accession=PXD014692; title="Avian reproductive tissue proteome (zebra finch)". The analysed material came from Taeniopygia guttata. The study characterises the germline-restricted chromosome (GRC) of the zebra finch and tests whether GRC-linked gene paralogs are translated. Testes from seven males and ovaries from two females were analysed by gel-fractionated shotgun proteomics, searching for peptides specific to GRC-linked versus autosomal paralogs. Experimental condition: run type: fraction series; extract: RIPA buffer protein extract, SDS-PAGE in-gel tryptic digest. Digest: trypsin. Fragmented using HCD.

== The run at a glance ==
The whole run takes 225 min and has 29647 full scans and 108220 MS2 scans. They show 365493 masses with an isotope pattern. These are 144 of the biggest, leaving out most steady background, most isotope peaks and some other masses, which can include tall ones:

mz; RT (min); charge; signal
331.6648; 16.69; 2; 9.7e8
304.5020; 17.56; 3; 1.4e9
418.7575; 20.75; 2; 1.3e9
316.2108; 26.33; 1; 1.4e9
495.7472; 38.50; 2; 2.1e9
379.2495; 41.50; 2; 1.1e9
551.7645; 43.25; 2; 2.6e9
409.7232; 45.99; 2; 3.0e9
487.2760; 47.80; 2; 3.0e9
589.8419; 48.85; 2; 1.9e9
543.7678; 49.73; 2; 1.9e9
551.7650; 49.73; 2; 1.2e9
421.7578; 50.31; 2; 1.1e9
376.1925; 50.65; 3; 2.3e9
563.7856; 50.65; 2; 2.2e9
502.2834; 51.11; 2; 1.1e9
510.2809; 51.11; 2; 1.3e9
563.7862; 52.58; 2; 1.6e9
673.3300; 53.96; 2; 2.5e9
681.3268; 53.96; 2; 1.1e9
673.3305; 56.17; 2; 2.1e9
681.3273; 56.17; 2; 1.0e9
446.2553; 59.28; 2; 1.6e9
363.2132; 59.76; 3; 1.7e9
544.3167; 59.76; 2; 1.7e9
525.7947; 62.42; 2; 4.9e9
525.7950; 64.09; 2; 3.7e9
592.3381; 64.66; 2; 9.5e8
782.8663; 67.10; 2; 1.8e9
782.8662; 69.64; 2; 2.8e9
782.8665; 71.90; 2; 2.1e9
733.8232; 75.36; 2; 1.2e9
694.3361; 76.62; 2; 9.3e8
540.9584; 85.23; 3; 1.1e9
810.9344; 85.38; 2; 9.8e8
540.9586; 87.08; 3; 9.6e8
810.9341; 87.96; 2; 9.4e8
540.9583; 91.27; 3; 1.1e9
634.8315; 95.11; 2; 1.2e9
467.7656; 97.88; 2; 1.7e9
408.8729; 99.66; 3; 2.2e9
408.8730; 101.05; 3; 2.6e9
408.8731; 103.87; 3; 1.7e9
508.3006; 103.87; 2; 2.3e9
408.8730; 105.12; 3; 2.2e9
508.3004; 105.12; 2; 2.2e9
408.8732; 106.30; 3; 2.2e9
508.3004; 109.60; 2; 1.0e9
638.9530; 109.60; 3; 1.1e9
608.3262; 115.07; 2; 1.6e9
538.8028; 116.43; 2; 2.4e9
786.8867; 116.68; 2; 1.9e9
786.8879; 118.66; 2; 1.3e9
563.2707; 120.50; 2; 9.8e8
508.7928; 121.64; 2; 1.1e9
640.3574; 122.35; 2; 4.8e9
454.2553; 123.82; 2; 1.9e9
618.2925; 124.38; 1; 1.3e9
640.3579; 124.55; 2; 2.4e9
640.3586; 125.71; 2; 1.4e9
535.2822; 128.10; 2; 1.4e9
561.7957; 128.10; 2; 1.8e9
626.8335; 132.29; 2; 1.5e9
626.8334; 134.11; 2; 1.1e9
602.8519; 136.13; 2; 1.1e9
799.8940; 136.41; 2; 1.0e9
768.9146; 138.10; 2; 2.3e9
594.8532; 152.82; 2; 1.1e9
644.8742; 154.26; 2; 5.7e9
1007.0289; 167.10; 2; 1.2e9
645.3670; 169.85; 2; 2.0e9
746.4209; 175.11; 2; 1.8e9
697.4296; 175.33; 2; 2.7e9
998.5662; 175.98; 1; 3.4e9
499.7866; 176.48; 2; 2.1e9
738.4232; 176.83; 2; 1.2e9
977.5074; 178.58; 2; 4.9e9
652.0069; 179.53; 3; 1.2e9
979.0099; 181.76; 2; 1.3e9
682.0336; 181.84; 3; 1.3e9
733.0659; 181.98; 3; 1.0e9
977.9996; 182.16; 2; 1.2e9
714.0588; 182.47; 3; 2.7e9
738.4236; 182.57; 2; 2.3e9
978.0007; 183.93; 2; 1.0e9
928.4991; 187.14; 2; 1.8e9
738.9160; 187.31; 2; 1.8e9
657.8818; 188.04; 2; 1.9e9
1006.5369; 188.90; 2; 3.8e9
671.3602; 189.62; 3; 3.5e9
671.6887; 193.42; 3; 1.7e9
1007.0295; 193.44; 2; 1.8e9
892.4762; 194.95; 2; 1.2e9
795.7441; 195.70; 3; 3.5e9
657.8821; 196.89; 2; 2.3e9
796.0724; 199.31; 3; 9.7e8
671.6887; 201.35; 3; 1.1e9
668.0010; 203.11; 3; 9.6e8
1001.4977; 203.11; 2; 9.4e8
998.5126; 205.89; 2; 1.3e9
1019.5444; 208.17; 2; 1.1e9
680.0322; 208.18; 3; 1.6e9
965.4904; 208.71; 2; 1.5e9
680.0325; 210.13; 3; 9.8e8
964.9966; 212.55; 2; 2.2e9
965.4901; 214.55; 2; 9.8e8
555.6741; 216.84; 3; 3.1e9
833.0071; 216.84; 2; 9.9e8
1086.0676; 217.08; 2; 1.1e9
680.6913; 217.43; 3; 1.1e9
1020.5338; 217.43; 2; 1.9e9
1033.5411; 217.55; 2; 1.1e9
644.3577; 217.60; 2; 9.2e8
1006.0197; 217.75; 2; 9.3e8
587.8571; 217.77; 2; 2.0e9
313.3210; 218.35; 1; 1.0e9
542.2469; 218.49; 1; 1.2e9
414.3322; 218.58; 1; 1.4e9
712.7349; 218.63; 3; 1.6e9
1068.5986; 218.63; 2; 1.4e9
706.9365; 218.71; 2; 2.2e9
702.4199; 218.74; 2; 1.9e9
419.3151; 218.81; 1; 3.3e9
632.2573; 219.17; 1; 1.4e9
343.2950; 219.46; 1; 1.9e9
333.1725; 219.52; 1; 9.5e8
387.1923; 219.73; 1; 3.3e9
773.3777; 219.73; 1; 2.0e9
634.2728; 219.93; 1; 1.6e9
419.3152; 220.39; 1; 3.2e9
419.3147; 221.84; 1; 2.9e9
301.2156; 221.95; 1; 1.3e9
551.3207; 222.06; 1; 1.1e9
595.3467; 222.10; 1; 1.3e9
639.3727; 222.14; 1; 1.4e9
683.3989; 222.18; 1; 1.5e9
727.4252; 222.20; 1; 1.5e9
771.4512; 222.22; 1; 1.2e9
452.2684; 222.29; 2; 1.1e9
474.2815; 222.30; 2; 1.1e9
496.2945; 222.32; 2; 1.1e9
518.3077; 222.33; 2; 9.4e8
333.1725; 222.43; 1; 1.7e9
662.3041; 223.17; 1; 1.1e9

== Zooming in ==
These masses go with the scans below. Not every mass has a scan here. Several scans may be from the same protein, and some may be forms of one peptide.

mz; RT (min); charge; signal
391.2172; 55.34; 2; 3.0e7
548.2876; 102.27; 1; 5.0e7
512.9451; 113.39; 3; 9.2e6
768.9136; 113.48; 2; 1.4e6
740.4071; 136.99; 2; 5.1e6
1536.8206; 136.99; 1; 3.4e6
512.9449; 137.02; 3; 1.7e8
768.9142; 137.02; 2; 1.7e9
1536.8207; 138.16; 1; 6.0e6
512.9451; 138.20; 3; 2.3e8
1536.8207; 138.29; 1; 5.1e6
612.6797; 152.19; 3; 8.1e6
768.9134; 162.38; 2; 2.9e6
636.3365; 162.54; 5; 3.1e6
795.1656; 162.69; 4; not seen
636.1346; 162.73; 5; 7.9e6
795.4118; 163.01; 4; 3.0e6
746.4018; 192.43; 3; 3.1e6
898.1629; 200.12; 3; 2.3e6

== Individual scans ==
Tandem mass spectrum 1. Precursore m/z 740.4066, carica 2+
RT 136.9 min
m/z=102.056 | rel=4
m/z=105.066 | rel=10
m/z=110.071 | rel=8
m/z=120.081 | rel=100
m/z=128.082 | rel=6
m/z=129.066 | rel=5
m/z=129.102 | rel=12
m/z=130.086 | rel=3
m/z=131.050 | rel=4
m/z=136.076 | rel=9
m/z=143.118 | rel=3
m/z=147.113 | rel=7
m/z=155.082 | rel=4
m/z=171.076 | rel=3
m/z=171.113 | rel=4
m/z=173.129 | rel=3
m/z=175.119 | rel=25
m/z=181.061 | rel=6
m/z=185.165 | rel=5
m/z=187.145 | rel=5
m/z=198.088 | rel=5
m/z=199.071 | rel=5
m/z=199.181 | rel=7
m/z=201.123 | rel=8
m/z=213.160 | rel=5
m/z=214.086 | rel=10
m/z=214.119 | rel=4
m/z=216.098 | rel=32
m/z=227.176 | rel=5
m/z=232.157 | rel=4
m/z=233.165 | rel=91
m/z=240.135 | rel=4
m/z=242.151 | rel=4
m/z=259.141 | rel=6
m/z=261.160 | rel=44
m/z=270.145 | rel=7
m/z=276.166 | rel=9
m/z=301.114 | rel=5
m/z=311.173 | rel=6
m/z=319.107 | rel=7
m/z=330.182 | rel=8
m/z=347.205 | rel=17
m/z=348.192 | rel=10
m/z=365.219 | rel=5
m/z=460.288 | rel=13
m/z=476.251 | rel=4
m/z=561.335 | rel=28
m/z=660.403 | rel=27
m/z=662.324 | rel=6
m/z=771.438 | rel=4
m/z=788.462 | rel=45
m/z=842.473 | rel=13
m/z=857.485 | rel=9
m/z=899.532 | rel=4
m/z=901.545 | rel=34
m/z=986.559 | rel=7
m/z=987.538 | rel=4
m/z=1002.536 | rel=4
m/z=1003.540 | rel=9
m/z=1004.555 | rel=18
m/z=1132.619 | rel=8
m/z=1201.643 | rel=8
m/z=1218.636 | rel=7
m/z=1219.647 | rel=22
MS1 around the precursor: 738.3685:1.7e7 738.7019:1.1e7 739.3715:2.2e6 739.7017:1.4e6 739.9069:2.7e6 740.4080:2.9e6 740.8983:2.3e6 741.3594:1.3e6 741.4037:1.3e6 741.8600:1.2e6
Assignment: FLSQCLQVTLATR
Probability correct: 99%
Source protein: Hemoglobin alpha, subunit D (HBAD, B5FXM1) (or a close relative)
Ions assigned:
immonium F 120.081
a2 233.165
y7 788.462
b2 261.160
y8 901.545
SQ internal 216.098
y5 561.335
y6 660.403
y1 175.119
y11 1219.647
y9 1004.555
y3 347.205
y4 460.288
b3 348.192
y2 276.166
y11-H2O 1201.643
b3-H2O 330.182
y10 1132.619
LS internal 201.123
SQC internal 319.107
y2-NH3 259.141
SQ-H2O internal 198.088
y7-NH3 771.438
b4 476.251
y9-NH3 987.538
LQ internal 242.151
LS-CO internal 173.129

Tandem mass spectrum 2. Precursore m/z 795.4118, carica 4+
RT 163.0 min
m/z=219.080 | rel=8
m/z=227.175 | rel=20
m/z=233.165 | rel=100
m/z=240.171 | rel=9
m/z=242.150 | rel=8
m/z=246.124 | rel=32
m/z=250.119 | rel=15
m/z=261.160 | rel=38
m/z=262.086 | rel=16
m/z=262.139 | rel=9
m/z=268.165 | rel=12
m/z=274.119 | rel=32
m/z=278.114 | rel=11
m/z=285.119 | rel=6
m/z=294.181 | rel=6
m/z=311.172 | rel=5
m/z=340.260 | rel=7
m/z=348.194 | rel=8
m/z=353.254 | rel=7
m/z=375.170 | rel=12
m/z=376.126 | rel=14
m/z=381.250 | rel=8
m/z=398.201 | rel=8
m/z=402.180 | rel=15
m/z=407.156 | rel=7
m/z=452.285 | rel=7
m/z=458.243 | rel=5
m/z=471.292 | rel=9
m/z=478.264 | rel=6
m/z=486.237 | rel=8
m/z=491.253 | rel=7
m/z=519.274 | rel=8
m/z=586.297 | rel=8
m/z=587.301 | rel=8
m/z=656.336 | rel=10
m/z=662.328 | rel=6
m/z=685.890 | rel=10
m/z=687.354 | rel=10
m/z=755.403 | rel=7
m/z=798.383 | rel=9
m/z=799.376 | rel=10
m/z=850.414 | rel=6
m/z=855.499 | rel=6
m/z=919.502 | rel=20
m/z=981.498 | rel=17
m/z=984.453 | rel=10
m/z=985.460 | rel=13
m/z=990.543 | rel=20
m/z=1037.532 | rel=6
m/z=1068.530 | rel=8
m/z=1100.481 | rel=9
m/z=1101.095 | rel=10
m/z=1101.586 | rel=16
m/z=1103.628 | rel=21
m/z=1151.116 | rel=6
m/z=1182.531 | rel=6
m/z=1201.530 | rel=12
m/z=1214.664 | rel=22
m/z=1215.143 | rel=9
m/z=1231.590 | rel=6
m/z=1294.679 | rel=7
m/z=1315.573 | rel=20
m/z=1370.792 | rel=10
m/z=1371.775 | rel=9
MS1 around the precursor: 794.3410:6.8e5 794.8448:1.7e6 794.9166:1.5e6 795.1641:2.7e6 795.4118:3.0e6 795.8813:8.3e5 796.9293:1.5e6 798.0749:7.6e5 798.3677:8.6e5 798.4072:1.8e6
Assignment: FLSQC(cam)LQ(deam)VTLATRLGKEYSPEVHSAVDK with an M+1 precursor
Probability correct: 55%
Alternative assignments: FLSQC(cam)LQVTLATRLGKEYSPEVHSAVDK with an M+2 precursor (25%); FLSQ(deam)C(cam)LQVTLATRLGKEYSPEVHSAVDK with an M+1 precursor (10%)
Deamidation and a 13C precursor both add about 1 Da.
Source protein: Hemoglobin alpha, subunit D (HBAD, B5FXM1) (or a close relative)
Ions assigned under the best match:
a2 233.165
b2 261.160
y9 981.498
QC(cam)L internal 402.180
SQC(cam) internal 376.126
y6 656.336
y22++ 1215.143
y2 262.139
y5 519.274
y10 1068.530
b3 348.194
y9++ 491.253
y7 755.403
y11 1231.590
b4-H2O 458.243

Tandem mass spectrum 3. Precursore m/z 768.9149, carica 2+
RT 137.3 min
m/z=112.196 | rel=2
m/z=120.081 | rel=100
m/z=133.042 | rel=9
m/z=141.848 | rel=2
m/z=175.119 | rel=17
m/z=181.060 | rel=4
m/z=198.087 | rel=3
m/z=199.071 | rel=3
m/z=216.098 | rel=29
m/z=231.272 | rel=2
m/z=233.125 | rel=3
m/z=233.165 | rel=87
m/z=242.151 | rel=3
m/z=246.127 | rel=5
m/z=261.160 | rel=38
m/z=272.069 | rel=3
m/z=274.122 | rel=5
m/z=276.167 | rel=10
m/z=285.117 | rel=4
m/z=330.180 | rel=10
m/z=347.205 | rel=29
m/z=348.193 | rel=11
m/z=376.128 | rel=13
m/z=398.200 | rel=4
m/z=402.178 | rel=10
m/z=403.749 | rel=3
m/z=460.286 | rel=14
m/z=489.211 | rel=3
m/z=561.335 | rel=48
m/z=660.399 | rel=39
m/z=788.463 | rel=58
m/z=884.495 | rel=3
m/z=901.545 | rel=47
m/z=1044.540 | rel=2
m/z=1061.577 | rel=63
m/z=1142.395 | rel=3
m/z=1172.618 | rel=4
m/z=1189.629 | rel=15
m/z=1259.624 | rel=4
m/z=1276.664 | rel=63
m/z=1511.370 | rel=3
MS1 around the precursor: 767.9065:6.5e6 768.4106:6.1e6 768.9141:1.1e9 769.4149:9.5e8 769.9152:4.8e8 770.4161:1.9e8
Against scan 1, this peptide measures about 57.02 Da heavier. Shared peaks include that scan's y1, y2, y3, y4, y5, y6, y7 and y8. Shifted by that mass: that scan's y9 to 1061.577, y10 to 1189.629, y11 to 1276.664.
Assignment: FLSQC(cam)LQVTLATR
Probability correct: 99%
Source protein: Hemoglobin alpha, subunit D (HBAD, B5FXM1) (or a close relative)
Ions assigned:
immonium F 120.081
a2 233.165
y9 1061.577
y11 1276.664
y7 788.463
y5 561.335
y8 901.545
y6 660.399
b2 261.160
y3 347.205
SQ internal 216.098
y1 175.119
y10 1189.629
y4 460.286
SQC(cam) internal 376.128
b3 348.193
QC(cam)L internal 402.178
y2 276.167
b3-H2O 330.180
immonium C(cam) 133.042
C(cam)L-CO internal 246.127
C(cam)L internal 274.122
b10-H2O 1172.618
SQ-H2O internal 198.087
LSQC(cam) internal 489.211
LQ internal 242.151
y9-NH3 1044.540

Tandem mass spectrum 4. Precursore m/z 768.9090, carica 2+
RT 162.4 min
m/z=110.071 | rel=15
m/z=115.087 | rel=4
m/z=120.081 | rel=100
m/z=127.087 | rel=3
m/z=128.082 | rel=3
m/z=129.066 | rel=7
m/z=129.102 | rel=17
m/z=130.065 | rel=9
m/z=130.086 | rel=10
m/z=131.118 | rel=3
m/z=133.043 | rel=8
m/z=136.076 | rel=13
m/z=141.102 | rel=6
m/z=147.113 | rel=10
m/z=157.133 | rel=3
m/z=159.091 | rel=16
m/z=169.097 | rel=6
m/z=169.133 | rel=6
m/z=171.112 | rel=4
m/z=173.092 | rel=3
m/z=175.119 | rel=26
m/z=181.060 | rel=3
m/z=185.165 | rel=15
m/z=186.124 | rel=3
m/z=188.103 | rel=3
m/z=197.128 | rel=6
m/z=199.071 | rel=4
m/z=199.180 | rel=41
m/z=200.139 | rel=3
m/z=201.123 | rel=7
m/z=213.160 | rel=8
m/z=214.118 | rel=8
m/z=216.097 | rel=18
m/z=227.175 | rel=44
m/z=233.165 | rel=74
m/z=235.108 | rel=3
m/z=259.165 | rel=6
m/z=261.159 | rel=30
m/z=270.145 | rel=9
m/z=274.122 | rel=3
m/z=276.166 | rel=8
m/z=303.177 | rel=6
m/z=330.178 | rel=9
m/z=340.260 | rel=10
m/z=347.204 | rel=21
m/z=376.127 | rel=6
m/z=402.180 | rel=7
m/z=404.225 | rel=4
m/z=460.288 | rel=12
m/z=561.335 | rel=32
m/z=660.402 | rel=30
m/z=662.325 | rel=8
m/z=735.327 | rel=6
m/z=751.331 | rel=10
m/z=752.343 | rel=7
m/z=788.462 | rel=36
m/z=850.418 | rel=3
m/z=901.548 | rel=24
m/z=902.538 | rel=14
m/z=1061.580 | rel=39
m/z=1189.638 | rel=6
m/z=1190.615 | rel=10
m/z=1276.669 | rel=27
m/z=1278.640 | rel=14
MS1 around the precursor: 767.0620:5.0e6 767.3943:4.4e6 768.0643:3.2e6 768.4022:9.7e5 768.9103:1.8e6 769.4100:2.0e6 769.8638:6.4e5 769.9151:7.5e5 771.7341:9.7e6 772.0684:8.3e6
Same precursor as scan 3, but 25 min later. Recurring here: that scan's y4, y5, y6, y7, y8, y9, y10 and y11.
Assignment: FLSQC(cam)LQVTLATR
Probability correct: 90%
Source protein: Hemoglobin alpha, subunit D (HBAD, B5FXM1) (or a close relative)
Ions assigned:
immonium F 120.081
a2 233.165
y9 1061.580
y7 788.462
y5 561.335
b2 261.159
y6 660.402
y11 1276.669
y1 175.119
y8 901.548
y3 347.204
SQ internal 216.097
y4 460.288
b10 1190.615
b3-H2O 330.178
y2 276.166
immonium C(cam) 133.043
LS internal 201.123
QC(cam)L internal 402.180
y10 1189.638
SQC(cam) internal 376.127
C(cam)L internal 274.122
SQ-CO internal 188.103
AT internal 173.092

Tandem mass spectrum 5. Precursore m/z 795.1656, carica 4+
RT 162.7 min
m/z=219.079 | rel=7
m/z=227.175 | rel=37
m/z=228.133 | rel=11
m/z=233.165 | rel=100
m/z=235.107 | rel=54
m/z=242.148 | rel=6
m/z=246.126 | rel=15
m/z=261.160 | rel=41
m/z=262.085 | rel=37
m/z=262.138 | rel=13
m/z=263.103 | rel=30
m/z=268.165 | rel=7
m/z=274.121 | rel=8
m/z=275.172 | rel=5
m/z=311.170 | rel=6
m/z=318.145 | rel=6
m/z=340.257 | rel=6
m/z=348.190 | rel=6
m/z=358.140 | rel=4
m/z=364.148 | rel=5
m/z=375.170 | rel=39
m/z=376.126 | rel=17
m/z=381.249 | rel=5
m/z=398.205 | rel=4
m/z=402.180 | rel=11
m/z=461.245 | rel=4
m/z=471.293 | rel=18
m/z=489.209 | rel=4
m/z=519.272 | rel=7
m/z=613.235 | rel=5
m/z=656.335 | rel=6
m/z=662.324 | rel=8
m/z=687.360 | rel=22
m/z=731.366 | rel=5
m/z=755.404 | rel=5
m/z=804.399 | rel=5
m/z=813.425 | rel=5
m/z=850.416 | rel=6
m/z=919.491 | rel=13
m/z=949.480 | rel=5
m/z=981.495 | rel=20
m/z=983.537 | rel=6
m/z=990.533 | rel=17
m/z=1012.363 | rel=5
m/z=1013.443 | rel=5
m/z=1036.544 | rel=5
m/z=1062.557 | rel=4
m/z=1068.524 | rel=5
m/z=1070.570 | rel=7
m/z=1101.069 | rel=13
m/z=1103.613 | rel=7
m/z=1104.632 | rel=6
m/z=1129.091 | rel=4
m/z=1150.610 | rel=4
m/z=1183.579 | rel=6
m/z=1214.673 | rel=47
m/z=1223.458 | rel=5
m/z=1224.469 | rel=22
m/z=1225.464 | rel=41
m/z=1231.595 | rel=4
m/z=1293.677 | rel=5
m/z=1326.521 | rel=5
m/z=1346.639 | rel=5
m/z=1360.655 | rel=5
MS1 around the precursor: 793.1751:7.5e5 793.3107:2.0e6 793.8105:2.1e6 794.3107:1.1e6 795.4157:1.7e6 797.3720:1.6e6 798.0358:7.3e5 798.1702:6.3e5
Assignment: FLSQC(cam)LQVTLATRLGKEYSPEVHSAVDK with an M+1 precursor
Probability correct: 85%
Alternative assignments: none of these (15%)
Source protein: Hemoglobin alpha, subunit D (HBAD, B5FXM1) (or a close relative)
Ions assigned:
a2 233.165
b2 261.160
y9 981.495
SQC(cam) internal 376.126
y20++ 1101.069
y2 262.138
QC(cam)L internal 402.180
y5 519.272
b3 348.190
y6 656.335
y10 1068.524
y17-H2O++ 949.480
y7 755.404
y12 1360.655
y21++ 1150.610
y11 1231.595
LSQC(cam) internal 489.209

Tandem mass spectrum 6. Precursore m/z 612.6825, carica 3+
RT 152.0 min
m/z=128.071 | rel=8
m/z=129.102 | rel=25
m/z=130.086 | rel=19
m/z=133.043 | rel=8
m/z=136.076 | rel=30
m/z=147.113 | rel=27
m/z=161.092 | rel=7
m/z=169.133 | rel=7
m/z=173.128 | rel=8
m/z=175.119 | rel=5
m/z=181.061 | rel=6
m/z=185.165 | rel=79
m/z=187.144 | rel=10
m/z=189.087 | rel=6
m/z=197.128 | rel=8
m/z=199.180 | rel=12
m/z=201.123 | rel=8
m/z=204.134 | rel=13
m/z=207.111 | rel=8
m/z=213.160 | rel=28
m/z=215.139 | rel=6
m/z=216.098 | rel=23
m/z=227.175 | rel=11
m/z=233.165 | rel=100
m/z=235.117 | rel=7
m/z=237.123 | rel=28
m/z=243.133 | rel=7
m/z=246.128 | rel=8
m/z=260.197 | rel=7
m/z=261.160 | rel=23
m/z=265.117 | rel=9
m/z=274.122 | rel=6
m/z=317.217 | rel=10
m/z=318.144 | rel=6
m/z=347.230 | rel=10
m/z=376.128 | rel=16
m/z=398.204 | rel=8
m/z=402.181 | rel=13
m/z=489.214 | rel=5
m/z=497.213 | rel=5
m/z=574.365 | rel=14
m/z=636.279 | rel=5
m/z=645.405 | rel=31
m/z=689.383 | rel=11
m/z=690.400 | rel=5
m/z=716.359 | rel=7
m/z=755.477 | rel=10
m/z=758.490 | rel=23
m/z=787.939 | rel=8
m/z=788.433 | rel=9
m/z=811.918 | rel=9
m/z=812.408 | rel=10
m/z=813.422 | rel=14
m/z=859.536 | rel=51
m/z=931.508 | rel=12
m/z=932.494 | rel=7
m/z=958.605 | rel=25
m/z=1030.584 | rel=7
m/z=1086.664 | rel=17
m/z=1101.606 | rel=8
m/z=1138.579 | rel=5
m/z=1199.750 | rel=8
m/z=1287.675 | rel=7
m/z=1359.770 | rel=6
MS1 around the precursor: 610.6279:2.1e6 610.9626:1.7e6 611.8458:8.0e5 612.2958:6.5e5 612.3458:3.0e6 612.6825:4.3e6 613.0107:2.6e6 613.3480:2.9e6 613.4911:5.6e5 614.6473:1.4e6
Assignment: FLSQC(cam)LQVTLATRLGK with an M+1 precursor
Probability correct: 99%
Source protein: Hemoglobin alpha, subunit D (HBAD, B5FXM1) (or a close relative)
Ions assigned:
a2 233.165
y8 859.536
y6 645.405
y1 147.113
y9 958.605
y1-H2O 129.102
y7 758.490
b2 261.160
SQ internal 216.098
y1-NH3 130.086
y10 1086.664
SQC(cam) internal 376.128
y5 574.365
y2 204.134
QC(cam)L internal 402.181
y3 317.217
TL-CO internal 187.144
y11 1199.750
LS internal 201.123
TL-H2O internal 197.128
y14++ 787.939
C(cam)L-CO internal 246.128
LS-CO internal 173.128
immonium C(cam) 133.043
TL internal 215.139
y12 1359.770
C(cam)L internal 274.122
LSQC(cam) internal 489.214
b5 636.279

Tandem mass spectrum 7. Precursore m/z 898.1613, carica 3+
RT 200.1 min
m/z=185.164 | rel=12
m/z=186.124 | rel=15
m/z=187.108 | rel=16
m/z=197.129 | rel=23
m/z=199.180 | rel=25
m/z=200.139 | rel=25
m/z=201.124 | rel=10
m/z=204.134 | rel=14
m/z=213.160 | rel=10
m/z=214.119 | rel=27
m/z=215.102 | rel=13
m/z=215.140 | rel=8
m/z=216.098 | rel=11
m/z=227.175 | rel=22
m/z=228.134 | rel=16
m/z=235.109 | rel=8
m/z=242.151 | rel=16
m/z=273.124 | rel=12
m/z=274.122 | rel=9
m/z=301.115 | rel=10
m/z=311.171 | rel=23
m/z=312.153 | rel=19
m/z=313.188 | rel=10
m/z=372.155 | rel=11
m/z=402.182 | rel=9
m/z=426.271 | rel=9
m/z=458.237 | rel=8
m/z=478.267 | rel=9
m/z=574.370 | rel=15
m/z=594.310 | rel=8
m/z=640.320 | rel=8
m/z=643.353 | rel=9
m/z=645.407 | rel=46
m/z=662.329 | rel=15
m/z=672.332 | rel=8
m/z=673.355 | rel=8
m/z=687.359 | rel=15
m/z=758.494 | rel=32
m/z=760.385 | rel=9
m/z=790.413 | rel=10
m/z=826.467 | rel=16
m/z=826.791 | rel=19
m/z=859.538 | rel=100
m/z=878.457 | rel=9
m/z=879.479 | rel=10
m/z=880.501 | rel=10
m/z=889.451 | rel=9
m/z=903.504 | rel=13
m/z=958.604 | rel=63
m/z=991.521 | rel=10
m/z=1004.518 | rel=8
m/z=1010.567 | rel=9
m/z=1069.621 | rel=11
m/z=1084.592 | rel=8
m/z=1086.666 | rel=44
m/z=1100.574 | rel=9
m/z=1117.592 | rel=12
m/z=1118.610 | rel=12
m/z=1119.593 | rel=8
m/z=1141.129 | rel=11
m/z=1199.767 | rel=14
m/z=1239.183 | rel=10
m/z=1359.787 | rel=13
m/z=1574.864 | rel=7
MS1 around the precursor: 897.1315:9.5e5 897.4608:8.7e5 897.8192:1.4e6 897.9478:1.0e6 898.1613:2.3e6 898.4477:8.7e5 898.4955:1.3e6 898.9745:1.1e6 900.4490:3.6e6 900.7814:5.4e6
Assignment: VDPVNFK(cm)FLSQC(cam)LQVTLATRLGK
Probability correct: 70%
Alternative assignments: none of these (30%)
Source protein: Hemoglobin alpha, subunit D (HBAD, B5FXM1) (or a close relative), if the peptide is right
Ions assigned:
y8 859.538
y9 958.604
y6 645.407
y10 1086.666
y7 758.494
VN internal 214.119
QV-CO internal 200.139
PV internal 197.129
PVN internal 311.171
y21+++ 826.791
b3 312.153
a2 187.108
LQ internal 242.151
QV internal 228.134
y2-H2O 186.124
y5 574.370
y11 1199.767
y2 204.134
b2 215.102
y12 1359.787
b9 1118.610
y10-NH3 1069.621
SQ internal 216.098
LS internal 201.124
QC(cam)L internal 402.182
C(cam)L internal 274.122
b9-H2O 1100.574
b6 672.332
TL internal 215.140
b10-H2O++ 594.310
PVNF internal 458.237
y18++ 1084.592
y14 1574.864

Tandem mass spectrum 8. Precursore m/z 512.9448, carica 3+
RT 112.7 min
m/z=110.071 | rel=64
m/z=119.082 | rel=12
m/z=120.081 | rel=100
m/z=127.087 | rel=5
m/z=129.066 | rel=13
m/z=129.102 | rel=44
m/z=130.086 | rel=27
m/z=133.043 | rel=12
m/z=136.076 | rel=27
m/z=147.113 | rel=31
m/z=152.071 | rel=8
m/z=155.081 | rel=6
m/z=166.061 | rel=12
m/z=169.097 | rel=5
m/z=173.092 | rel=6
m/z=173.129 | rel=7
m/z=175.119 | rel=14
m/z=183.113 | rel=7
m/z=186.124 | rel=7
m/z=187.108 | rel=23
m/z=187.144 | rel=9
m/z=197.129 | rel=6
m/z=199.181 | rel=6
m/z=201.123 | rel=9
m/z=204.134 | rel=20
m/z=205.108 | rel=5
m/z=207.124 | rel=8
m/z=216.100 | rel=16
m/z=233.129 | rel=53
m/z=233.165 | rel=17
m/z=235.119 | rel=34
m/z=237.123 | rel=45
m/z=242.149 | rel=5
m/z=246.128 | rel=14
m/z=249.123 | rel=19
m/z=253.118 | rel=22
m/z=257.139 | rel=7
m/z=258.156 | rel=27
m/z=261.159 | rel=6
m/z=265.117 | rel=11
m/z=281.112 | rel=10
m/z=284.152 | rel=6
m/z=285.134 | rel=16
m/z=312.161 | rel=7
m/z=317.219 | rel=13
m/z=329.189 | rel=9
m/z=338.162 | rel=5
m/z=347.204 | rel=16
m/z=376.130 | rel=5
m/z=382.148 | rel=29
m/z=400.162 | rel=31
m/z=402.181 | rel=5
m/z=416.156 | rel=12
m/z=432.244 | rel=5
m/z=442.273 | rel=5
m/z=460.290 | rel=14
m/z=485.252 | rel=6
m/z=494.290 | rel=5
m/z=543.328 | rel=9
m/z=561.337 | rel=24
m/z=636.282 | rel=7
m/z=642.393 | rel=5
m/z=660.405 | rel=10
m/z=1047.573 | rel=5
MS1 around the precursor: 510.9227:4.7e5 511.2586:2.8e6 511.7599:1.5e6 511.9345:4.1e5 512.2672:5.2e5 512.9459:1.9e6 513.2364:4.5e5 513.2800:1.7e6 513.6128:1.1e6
Same neutral mass as scan 3, in a different charge state, but 25 min earlier. Recurring here: scan 3's b2, y1, y3, y4, y5 and y6.
Assignment: FLSQC(cam)LQVTLATR
Probability correct: 99%
Source protein: Hemoglobin alpha, subunit D (HBAD, B5FXM1) (or a close relative)
Ions assigned:
immonium F 120.081
y2-H2O 258.156
y5 561.337
a2 233.165
y3 347.204
y1 175.119
y4 460.290
immonium C(cam) 133.043
y6 660.405
y5-H2O 543.328
b5 636.282
b2 261.159
SQC(cam) internal 376.130
y6-H2O 642.393
y4-H2O 442.273
QC(cam)L internal 402.181

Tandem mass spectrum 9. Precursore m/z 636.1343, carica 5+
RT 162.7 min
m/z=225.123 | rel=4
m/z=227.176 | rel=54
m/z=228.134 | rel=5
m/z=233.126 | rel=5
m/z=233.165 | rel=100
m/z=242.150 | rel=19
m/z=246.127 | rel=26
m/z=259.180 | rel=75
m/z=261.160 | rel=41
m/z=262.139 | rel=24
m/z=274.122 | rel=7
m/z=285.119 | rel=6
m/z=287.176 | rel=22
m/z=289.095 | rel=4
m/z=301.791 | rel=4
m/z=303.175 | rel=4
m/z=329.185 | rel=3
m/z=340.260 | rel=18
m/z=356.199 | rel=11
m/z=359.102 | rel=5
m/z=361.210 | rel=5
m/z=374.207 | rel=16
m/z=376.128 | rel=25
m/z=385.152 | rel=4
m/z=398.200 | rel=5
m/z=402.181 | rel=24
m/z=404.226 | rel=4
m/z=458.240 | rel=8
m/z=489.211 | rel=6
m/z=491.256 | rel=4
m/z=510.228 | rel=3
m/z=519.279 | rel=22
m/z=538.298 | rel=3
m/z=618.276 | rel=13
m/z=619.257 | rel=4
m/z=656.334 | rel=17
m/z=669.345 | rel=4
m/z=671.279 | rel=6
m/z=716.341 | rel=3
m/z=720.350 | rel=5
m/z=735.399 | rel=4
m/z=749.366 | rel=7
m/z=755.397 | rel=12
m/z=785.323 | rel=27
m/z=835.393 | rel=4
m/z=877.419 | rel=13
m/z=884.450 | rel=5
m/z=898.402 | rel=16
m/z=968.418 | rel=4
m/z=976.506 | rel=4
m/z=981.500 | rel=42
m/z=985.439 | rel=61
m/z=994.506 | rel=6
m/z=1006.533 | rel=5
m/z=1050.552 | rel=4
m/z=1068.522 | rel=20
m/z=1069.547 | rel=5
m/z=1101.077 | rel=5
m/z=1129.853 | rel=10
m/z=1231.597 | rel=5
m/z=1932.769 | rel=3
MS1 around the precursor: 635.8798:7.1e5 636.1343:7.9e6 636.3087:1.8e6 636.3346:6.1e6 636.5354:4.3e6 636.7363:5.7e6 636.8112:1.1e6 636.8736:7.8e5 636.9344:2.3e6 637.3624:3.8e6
Assignment: FLSQC(cam)LQVTLATRLGKEYSPEVHSAVDK
Probability correct: 99%
Source protein: Hemoglobin alpha, subunit D (HBAD, B5FXM1) (or a close relative)
Ions assigned:
a2 233.165
y9 981.500
b2 261.160
C(cam)L-CO internal 246.127
SQC(cam) internal 376.128
QC(cam)L internal 402.181
y2 262.139
y5 519.279
y10 1068.522
LQ internal 242.150
y6 656.334
b5-H2O 618.276
b7 877.419
y7 755.397
b4-H2O 458.240
b6 749.366
C(cam)L internal 274.122
LSQC(cam) internal 489.211
QV internal 228.134
y20++ 1101.077
y11 1231.597
y8 884.450
y3 361.210
y19++ 1050.552
b5-NH3 619.257
y9++ 491.256
b8 976.506
QC(cam) internal 289.095

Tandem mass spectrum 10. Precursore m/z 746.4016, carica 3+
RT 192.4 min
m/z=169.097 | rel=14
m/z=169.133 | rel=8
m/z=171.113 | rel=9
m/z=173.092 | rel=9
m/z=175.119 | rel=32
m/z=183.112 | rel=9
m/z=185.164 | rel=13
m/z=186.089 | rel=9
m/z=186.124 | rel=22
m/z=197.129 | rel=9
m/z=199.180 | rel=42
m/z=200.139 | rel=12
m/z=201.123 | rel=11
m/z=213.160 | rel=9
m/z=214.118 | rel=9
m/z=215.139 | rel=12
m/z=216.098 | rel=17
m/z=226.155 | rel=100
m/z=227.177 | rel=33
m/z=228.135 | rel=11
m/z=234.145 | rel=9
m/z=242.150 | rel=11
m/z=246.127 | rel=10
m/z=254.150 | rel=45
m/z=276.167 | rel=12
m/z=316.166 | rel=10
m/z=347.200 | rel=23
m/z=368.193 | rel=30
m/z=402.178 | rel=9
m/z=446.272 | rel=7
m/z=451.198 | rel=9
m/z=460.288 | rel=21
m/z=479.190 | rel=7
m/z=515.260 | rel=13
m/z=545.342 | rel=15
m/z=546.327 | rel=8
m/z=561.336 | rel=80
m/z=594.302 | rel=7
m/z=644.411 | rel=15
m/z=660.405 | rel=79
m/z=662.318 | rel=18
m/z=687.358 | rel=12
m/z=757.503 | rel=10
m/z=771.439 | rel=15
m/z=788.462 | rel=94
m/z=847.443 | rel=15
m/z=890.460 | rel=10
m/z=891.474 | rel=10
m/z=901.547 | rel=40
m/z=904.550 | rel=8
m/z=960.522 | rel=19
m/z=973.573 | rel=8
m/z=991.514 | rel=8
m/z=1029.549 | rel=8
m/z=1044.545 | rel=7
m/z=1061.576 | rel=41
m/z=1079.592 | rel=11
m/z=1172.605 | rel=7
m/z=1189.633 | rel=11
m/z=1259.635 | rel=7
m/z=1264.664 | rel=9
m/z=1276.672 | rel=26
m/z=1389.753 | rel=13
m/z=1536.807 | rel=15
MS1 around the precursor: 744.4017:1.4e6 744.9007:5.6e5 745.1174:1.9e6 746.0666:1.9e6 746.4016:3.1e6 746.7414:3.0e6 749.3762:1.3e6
Against scan 3, this peptide measures about 700.37 Da heavier. Shared peaks include scan 3's y4, y5, y6, y7, y8, y9, y10 and y11.
Assignment: DPVNFKFLSQC(cam)LQVTLATR
Probability correct: 99%
Source protein: Hemoglobin alpha, subunit D (HBAD, B5FXM1) (or a close relative)
Ions assigned:
y7 788.462
y5 561.336
y6 660.405
y9 1061.576
y8 901.547
y1 175.119
y11 1276.672
y3 347.200
VN-CO internal 186.124
y4 460.288
SQ internal 216.098
y7-NH3 771.439
y13 1536.807
y12 1389.753
y2 276.167
QV-CO internal 200.139
TL internal 215.139
QV internal 228.135
y10 1189.633
LS internal 201.123
LQ internal 242.150
VN internal 214.118
QC(cam)L internal 402.178
AT internal 173.092
LS-H2O internal 183.112
PV internal 197.129
PV-CO internal 169.133
y11-NH3 1259.635
y9-NH3 1044.545
y10-NH3 1172.605

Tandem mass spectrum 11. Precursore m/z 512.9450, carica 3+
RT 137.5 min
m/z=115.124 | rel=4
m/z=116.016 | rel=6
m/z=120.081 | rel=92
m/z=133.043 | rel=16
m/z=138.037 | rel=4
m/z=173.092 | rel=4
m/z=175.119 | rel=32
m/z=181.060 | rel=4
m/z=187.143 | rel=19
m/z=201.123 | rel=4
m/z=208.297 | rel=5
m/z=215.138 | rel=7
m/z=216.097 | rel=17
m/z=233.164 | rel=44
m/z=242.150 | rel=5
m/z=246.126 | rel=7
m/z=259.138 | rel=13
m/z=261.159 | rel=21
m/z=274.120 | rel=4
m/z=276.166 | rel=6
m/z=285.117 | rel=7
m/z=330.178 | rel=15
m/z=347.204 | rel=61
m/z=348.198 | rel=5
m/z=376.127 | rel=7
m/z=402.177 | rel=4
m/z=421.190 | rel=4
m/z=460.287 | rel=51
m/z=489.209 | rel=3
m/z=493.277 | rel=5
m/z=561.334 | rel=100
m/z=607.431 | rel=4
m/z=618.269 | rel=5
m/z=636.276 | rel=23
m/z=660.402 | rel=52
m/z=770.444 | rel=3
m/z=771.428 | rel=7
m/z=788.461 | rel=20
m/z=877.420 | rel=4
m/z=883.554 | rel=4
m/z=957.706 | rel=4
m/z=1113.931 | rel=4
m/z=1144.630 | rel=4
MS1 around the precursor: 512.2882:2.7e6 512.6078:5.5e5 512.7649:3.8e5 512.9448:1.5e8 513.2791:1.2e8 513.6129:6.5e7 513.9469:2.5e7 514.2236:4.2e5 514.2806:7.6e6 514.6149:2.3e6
The same precursor as scan 8, but 25 min later. The peaks in common include that scan's b2, b5, y1, y3, y4, y5 and y6.
Assignment: FLSQC(cam)LQVTLATR
Probability correct: 99%
Source protein: Hemoglobin alpha, subunit D (HBAD, B5FXM1) (or a close relative)
Ions assigned:
y5 561.334
immonium F 120.081
y3 347.204
y6 660.402
y4 460.287
a2 233.164
y1 175.119
b5 636.276
b2 261.159
y7 788.461
TL-CO internal 187.143
SQ internal 216.097
immonium C(cam) 133.043
b3-H2O 330.178
y2-NH3 259.138
TL internal 215.138
y7-NH3 771.428
C(cam)L-CO internal 246.126
SQC(cam) internal 376.127
y2 276.166
b5-H2O 618.269
LQ internal 242.150
C(cam)L internal 274.120
LS internal 201.123
AT internal 173.092
b7 877.420
QC(cam)L internal 402.177
y7-H2O 770.444
LSQC(cam) internal 489.209

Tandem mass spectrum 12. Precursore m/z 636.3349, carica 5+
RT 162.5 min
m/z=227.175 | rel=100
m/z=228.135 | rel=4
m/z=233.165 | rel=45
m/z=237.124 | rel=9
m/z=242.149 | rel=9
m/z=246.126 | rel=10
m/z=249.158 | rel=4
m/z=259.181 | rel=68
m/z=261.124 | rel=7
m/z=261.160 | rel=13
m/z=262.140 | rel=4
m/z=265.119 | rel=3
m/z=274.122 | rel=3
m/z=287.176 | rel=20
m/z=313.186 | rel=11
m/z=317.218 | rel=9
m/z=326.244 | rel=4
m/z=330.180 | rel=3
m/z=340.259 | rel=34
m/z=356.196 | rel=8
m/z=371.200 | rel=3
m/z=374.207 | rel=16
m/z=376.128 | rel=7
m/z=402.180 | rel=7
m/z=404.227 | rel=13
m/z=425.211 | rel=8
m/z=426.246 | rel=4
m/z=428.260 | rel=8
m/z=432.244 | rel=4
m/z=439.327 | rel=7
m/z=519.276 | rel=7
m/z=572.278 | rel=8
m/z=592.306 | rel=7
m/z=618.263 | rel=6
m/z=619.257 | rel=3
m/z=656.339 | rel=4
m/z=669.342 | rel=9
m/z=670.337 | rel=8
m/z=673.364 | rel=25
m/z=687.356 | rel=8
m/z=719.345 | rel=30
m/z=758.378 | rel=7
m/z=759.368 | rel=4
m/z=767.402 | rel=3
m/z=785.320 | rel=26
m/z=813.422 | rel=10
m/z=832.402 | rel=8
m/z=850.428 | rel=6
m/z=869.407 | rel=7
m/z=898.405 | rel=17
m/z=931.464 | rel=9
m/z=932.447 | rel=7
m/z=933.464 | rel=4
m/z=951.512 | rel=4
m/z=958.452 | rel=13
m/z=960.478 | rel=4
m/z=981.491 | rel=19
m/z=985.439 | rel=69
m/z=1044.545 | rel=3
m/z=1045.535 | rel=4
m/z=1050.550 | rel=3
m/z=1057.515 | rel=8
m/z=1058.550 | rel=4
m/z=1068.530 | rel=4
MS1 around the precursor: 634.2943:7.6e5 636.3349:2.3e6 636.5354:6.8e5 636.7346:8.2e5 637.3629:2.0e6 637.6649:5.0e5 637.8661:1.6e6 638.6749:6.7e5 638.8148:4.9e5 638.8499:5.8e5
Assignment: FLSQC(cam)LQVTLATRLGKEYSPEVHSAVDK with an M+1 precursor
Probability correct: 85%
Alternative assignments: none of these (15%)
Source protein: Hemoglobin alpha, subunit D (HBAD, B5FXM1) (or a close relative)
Ions assigned:
a2 233.165
y9 981.491
b2 261.160
y5 519.276
b5-H2O 618.263
y2 262.140
y4 432.244
y10 1068.530
y6 656.339
y21+++ 767.402
b3-H2O 330.180
b5-NH3 619.257
y19++ 1050.550

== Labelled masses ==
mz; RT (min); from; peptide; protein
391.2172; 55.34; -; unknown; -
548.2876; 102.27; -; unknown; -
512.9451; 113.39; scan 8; FLSQC(cam)LQVTLATR; HBAD (or a close relative)
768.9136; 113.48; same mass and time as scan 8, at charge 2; FLSQC(cam)LQVTLATR; HBAD (or a close relative)
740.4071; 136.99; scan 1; FLSQCLQVTLATR; HBAD (or a close relative)
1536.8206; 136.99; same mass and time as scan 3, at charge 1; FLSQC(cam)LQVTLATR; HBAD (or a close relative)
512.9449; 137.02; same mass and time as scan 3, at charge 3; FLSQC(cam)LQVTLATR; HBAD (or a close relative)
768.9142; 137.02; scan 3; FLSQC(cam)LQVTLATR; HBAD (or a close relative)
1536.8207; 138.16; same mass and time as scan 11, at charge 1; FLSQC(cam)LQVTLATR; HBAD (or a close relative)
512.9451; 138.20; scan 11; FLSQC(cam)LQVTLATR; HBAD (or a close relative)
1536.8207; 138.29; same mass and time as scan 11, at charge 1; FLSQC(cam)LQVTLATR; HBAD (or a close relative)
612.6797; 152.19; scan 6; FLSQC(cam)LQVTLATRLGK with an M+1 precursor; HBAD (or a close relative)
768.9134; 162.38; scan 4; FLSQC(cam)LQVTLATR; HBAD (or a close relative)
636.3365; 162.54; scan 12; FLSQC(cam)LQVTLATRLGKEYSPEVHSAVDK with an M+1 precursor; HBAD (or a close relative)
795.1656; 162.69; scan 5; FLSQC(cam)LQVTLATRLGKEYSPEVHSAVDK with an M+1 precursor; HBAD (or a close relative)
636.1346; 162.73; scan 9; FLSQC(cam)LQVTLATRLGKEYSPEVHSAVDK; HBAD (or a close relative)
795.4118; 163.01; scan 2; FLSQC(cam)LQ(deam)VTLATRLGKEYSPEVHSAVDK with an M+1 precursor (uncertain); HBAD (or a close relative)
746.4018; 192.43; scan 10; DPVNFKFLSQC(cam)LQVTLATR; HBAD (or a close relative)
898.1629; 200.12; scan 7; VDPVNFK(cm)FLSQC(cam)LQVTLATRLGK (uncertain); HBAD (or a close relative), if the peptide is right

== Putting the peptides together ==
- Scans 1, 2, 3, 4, 5, 6, 8, 9, 10, 11 and 12: 4 peptides of Hemoglobin alpha, subunit D (HBAD, B5FXM1). These scans cover residues 94-127 of its 141 residues. Scan 7 may belong here too.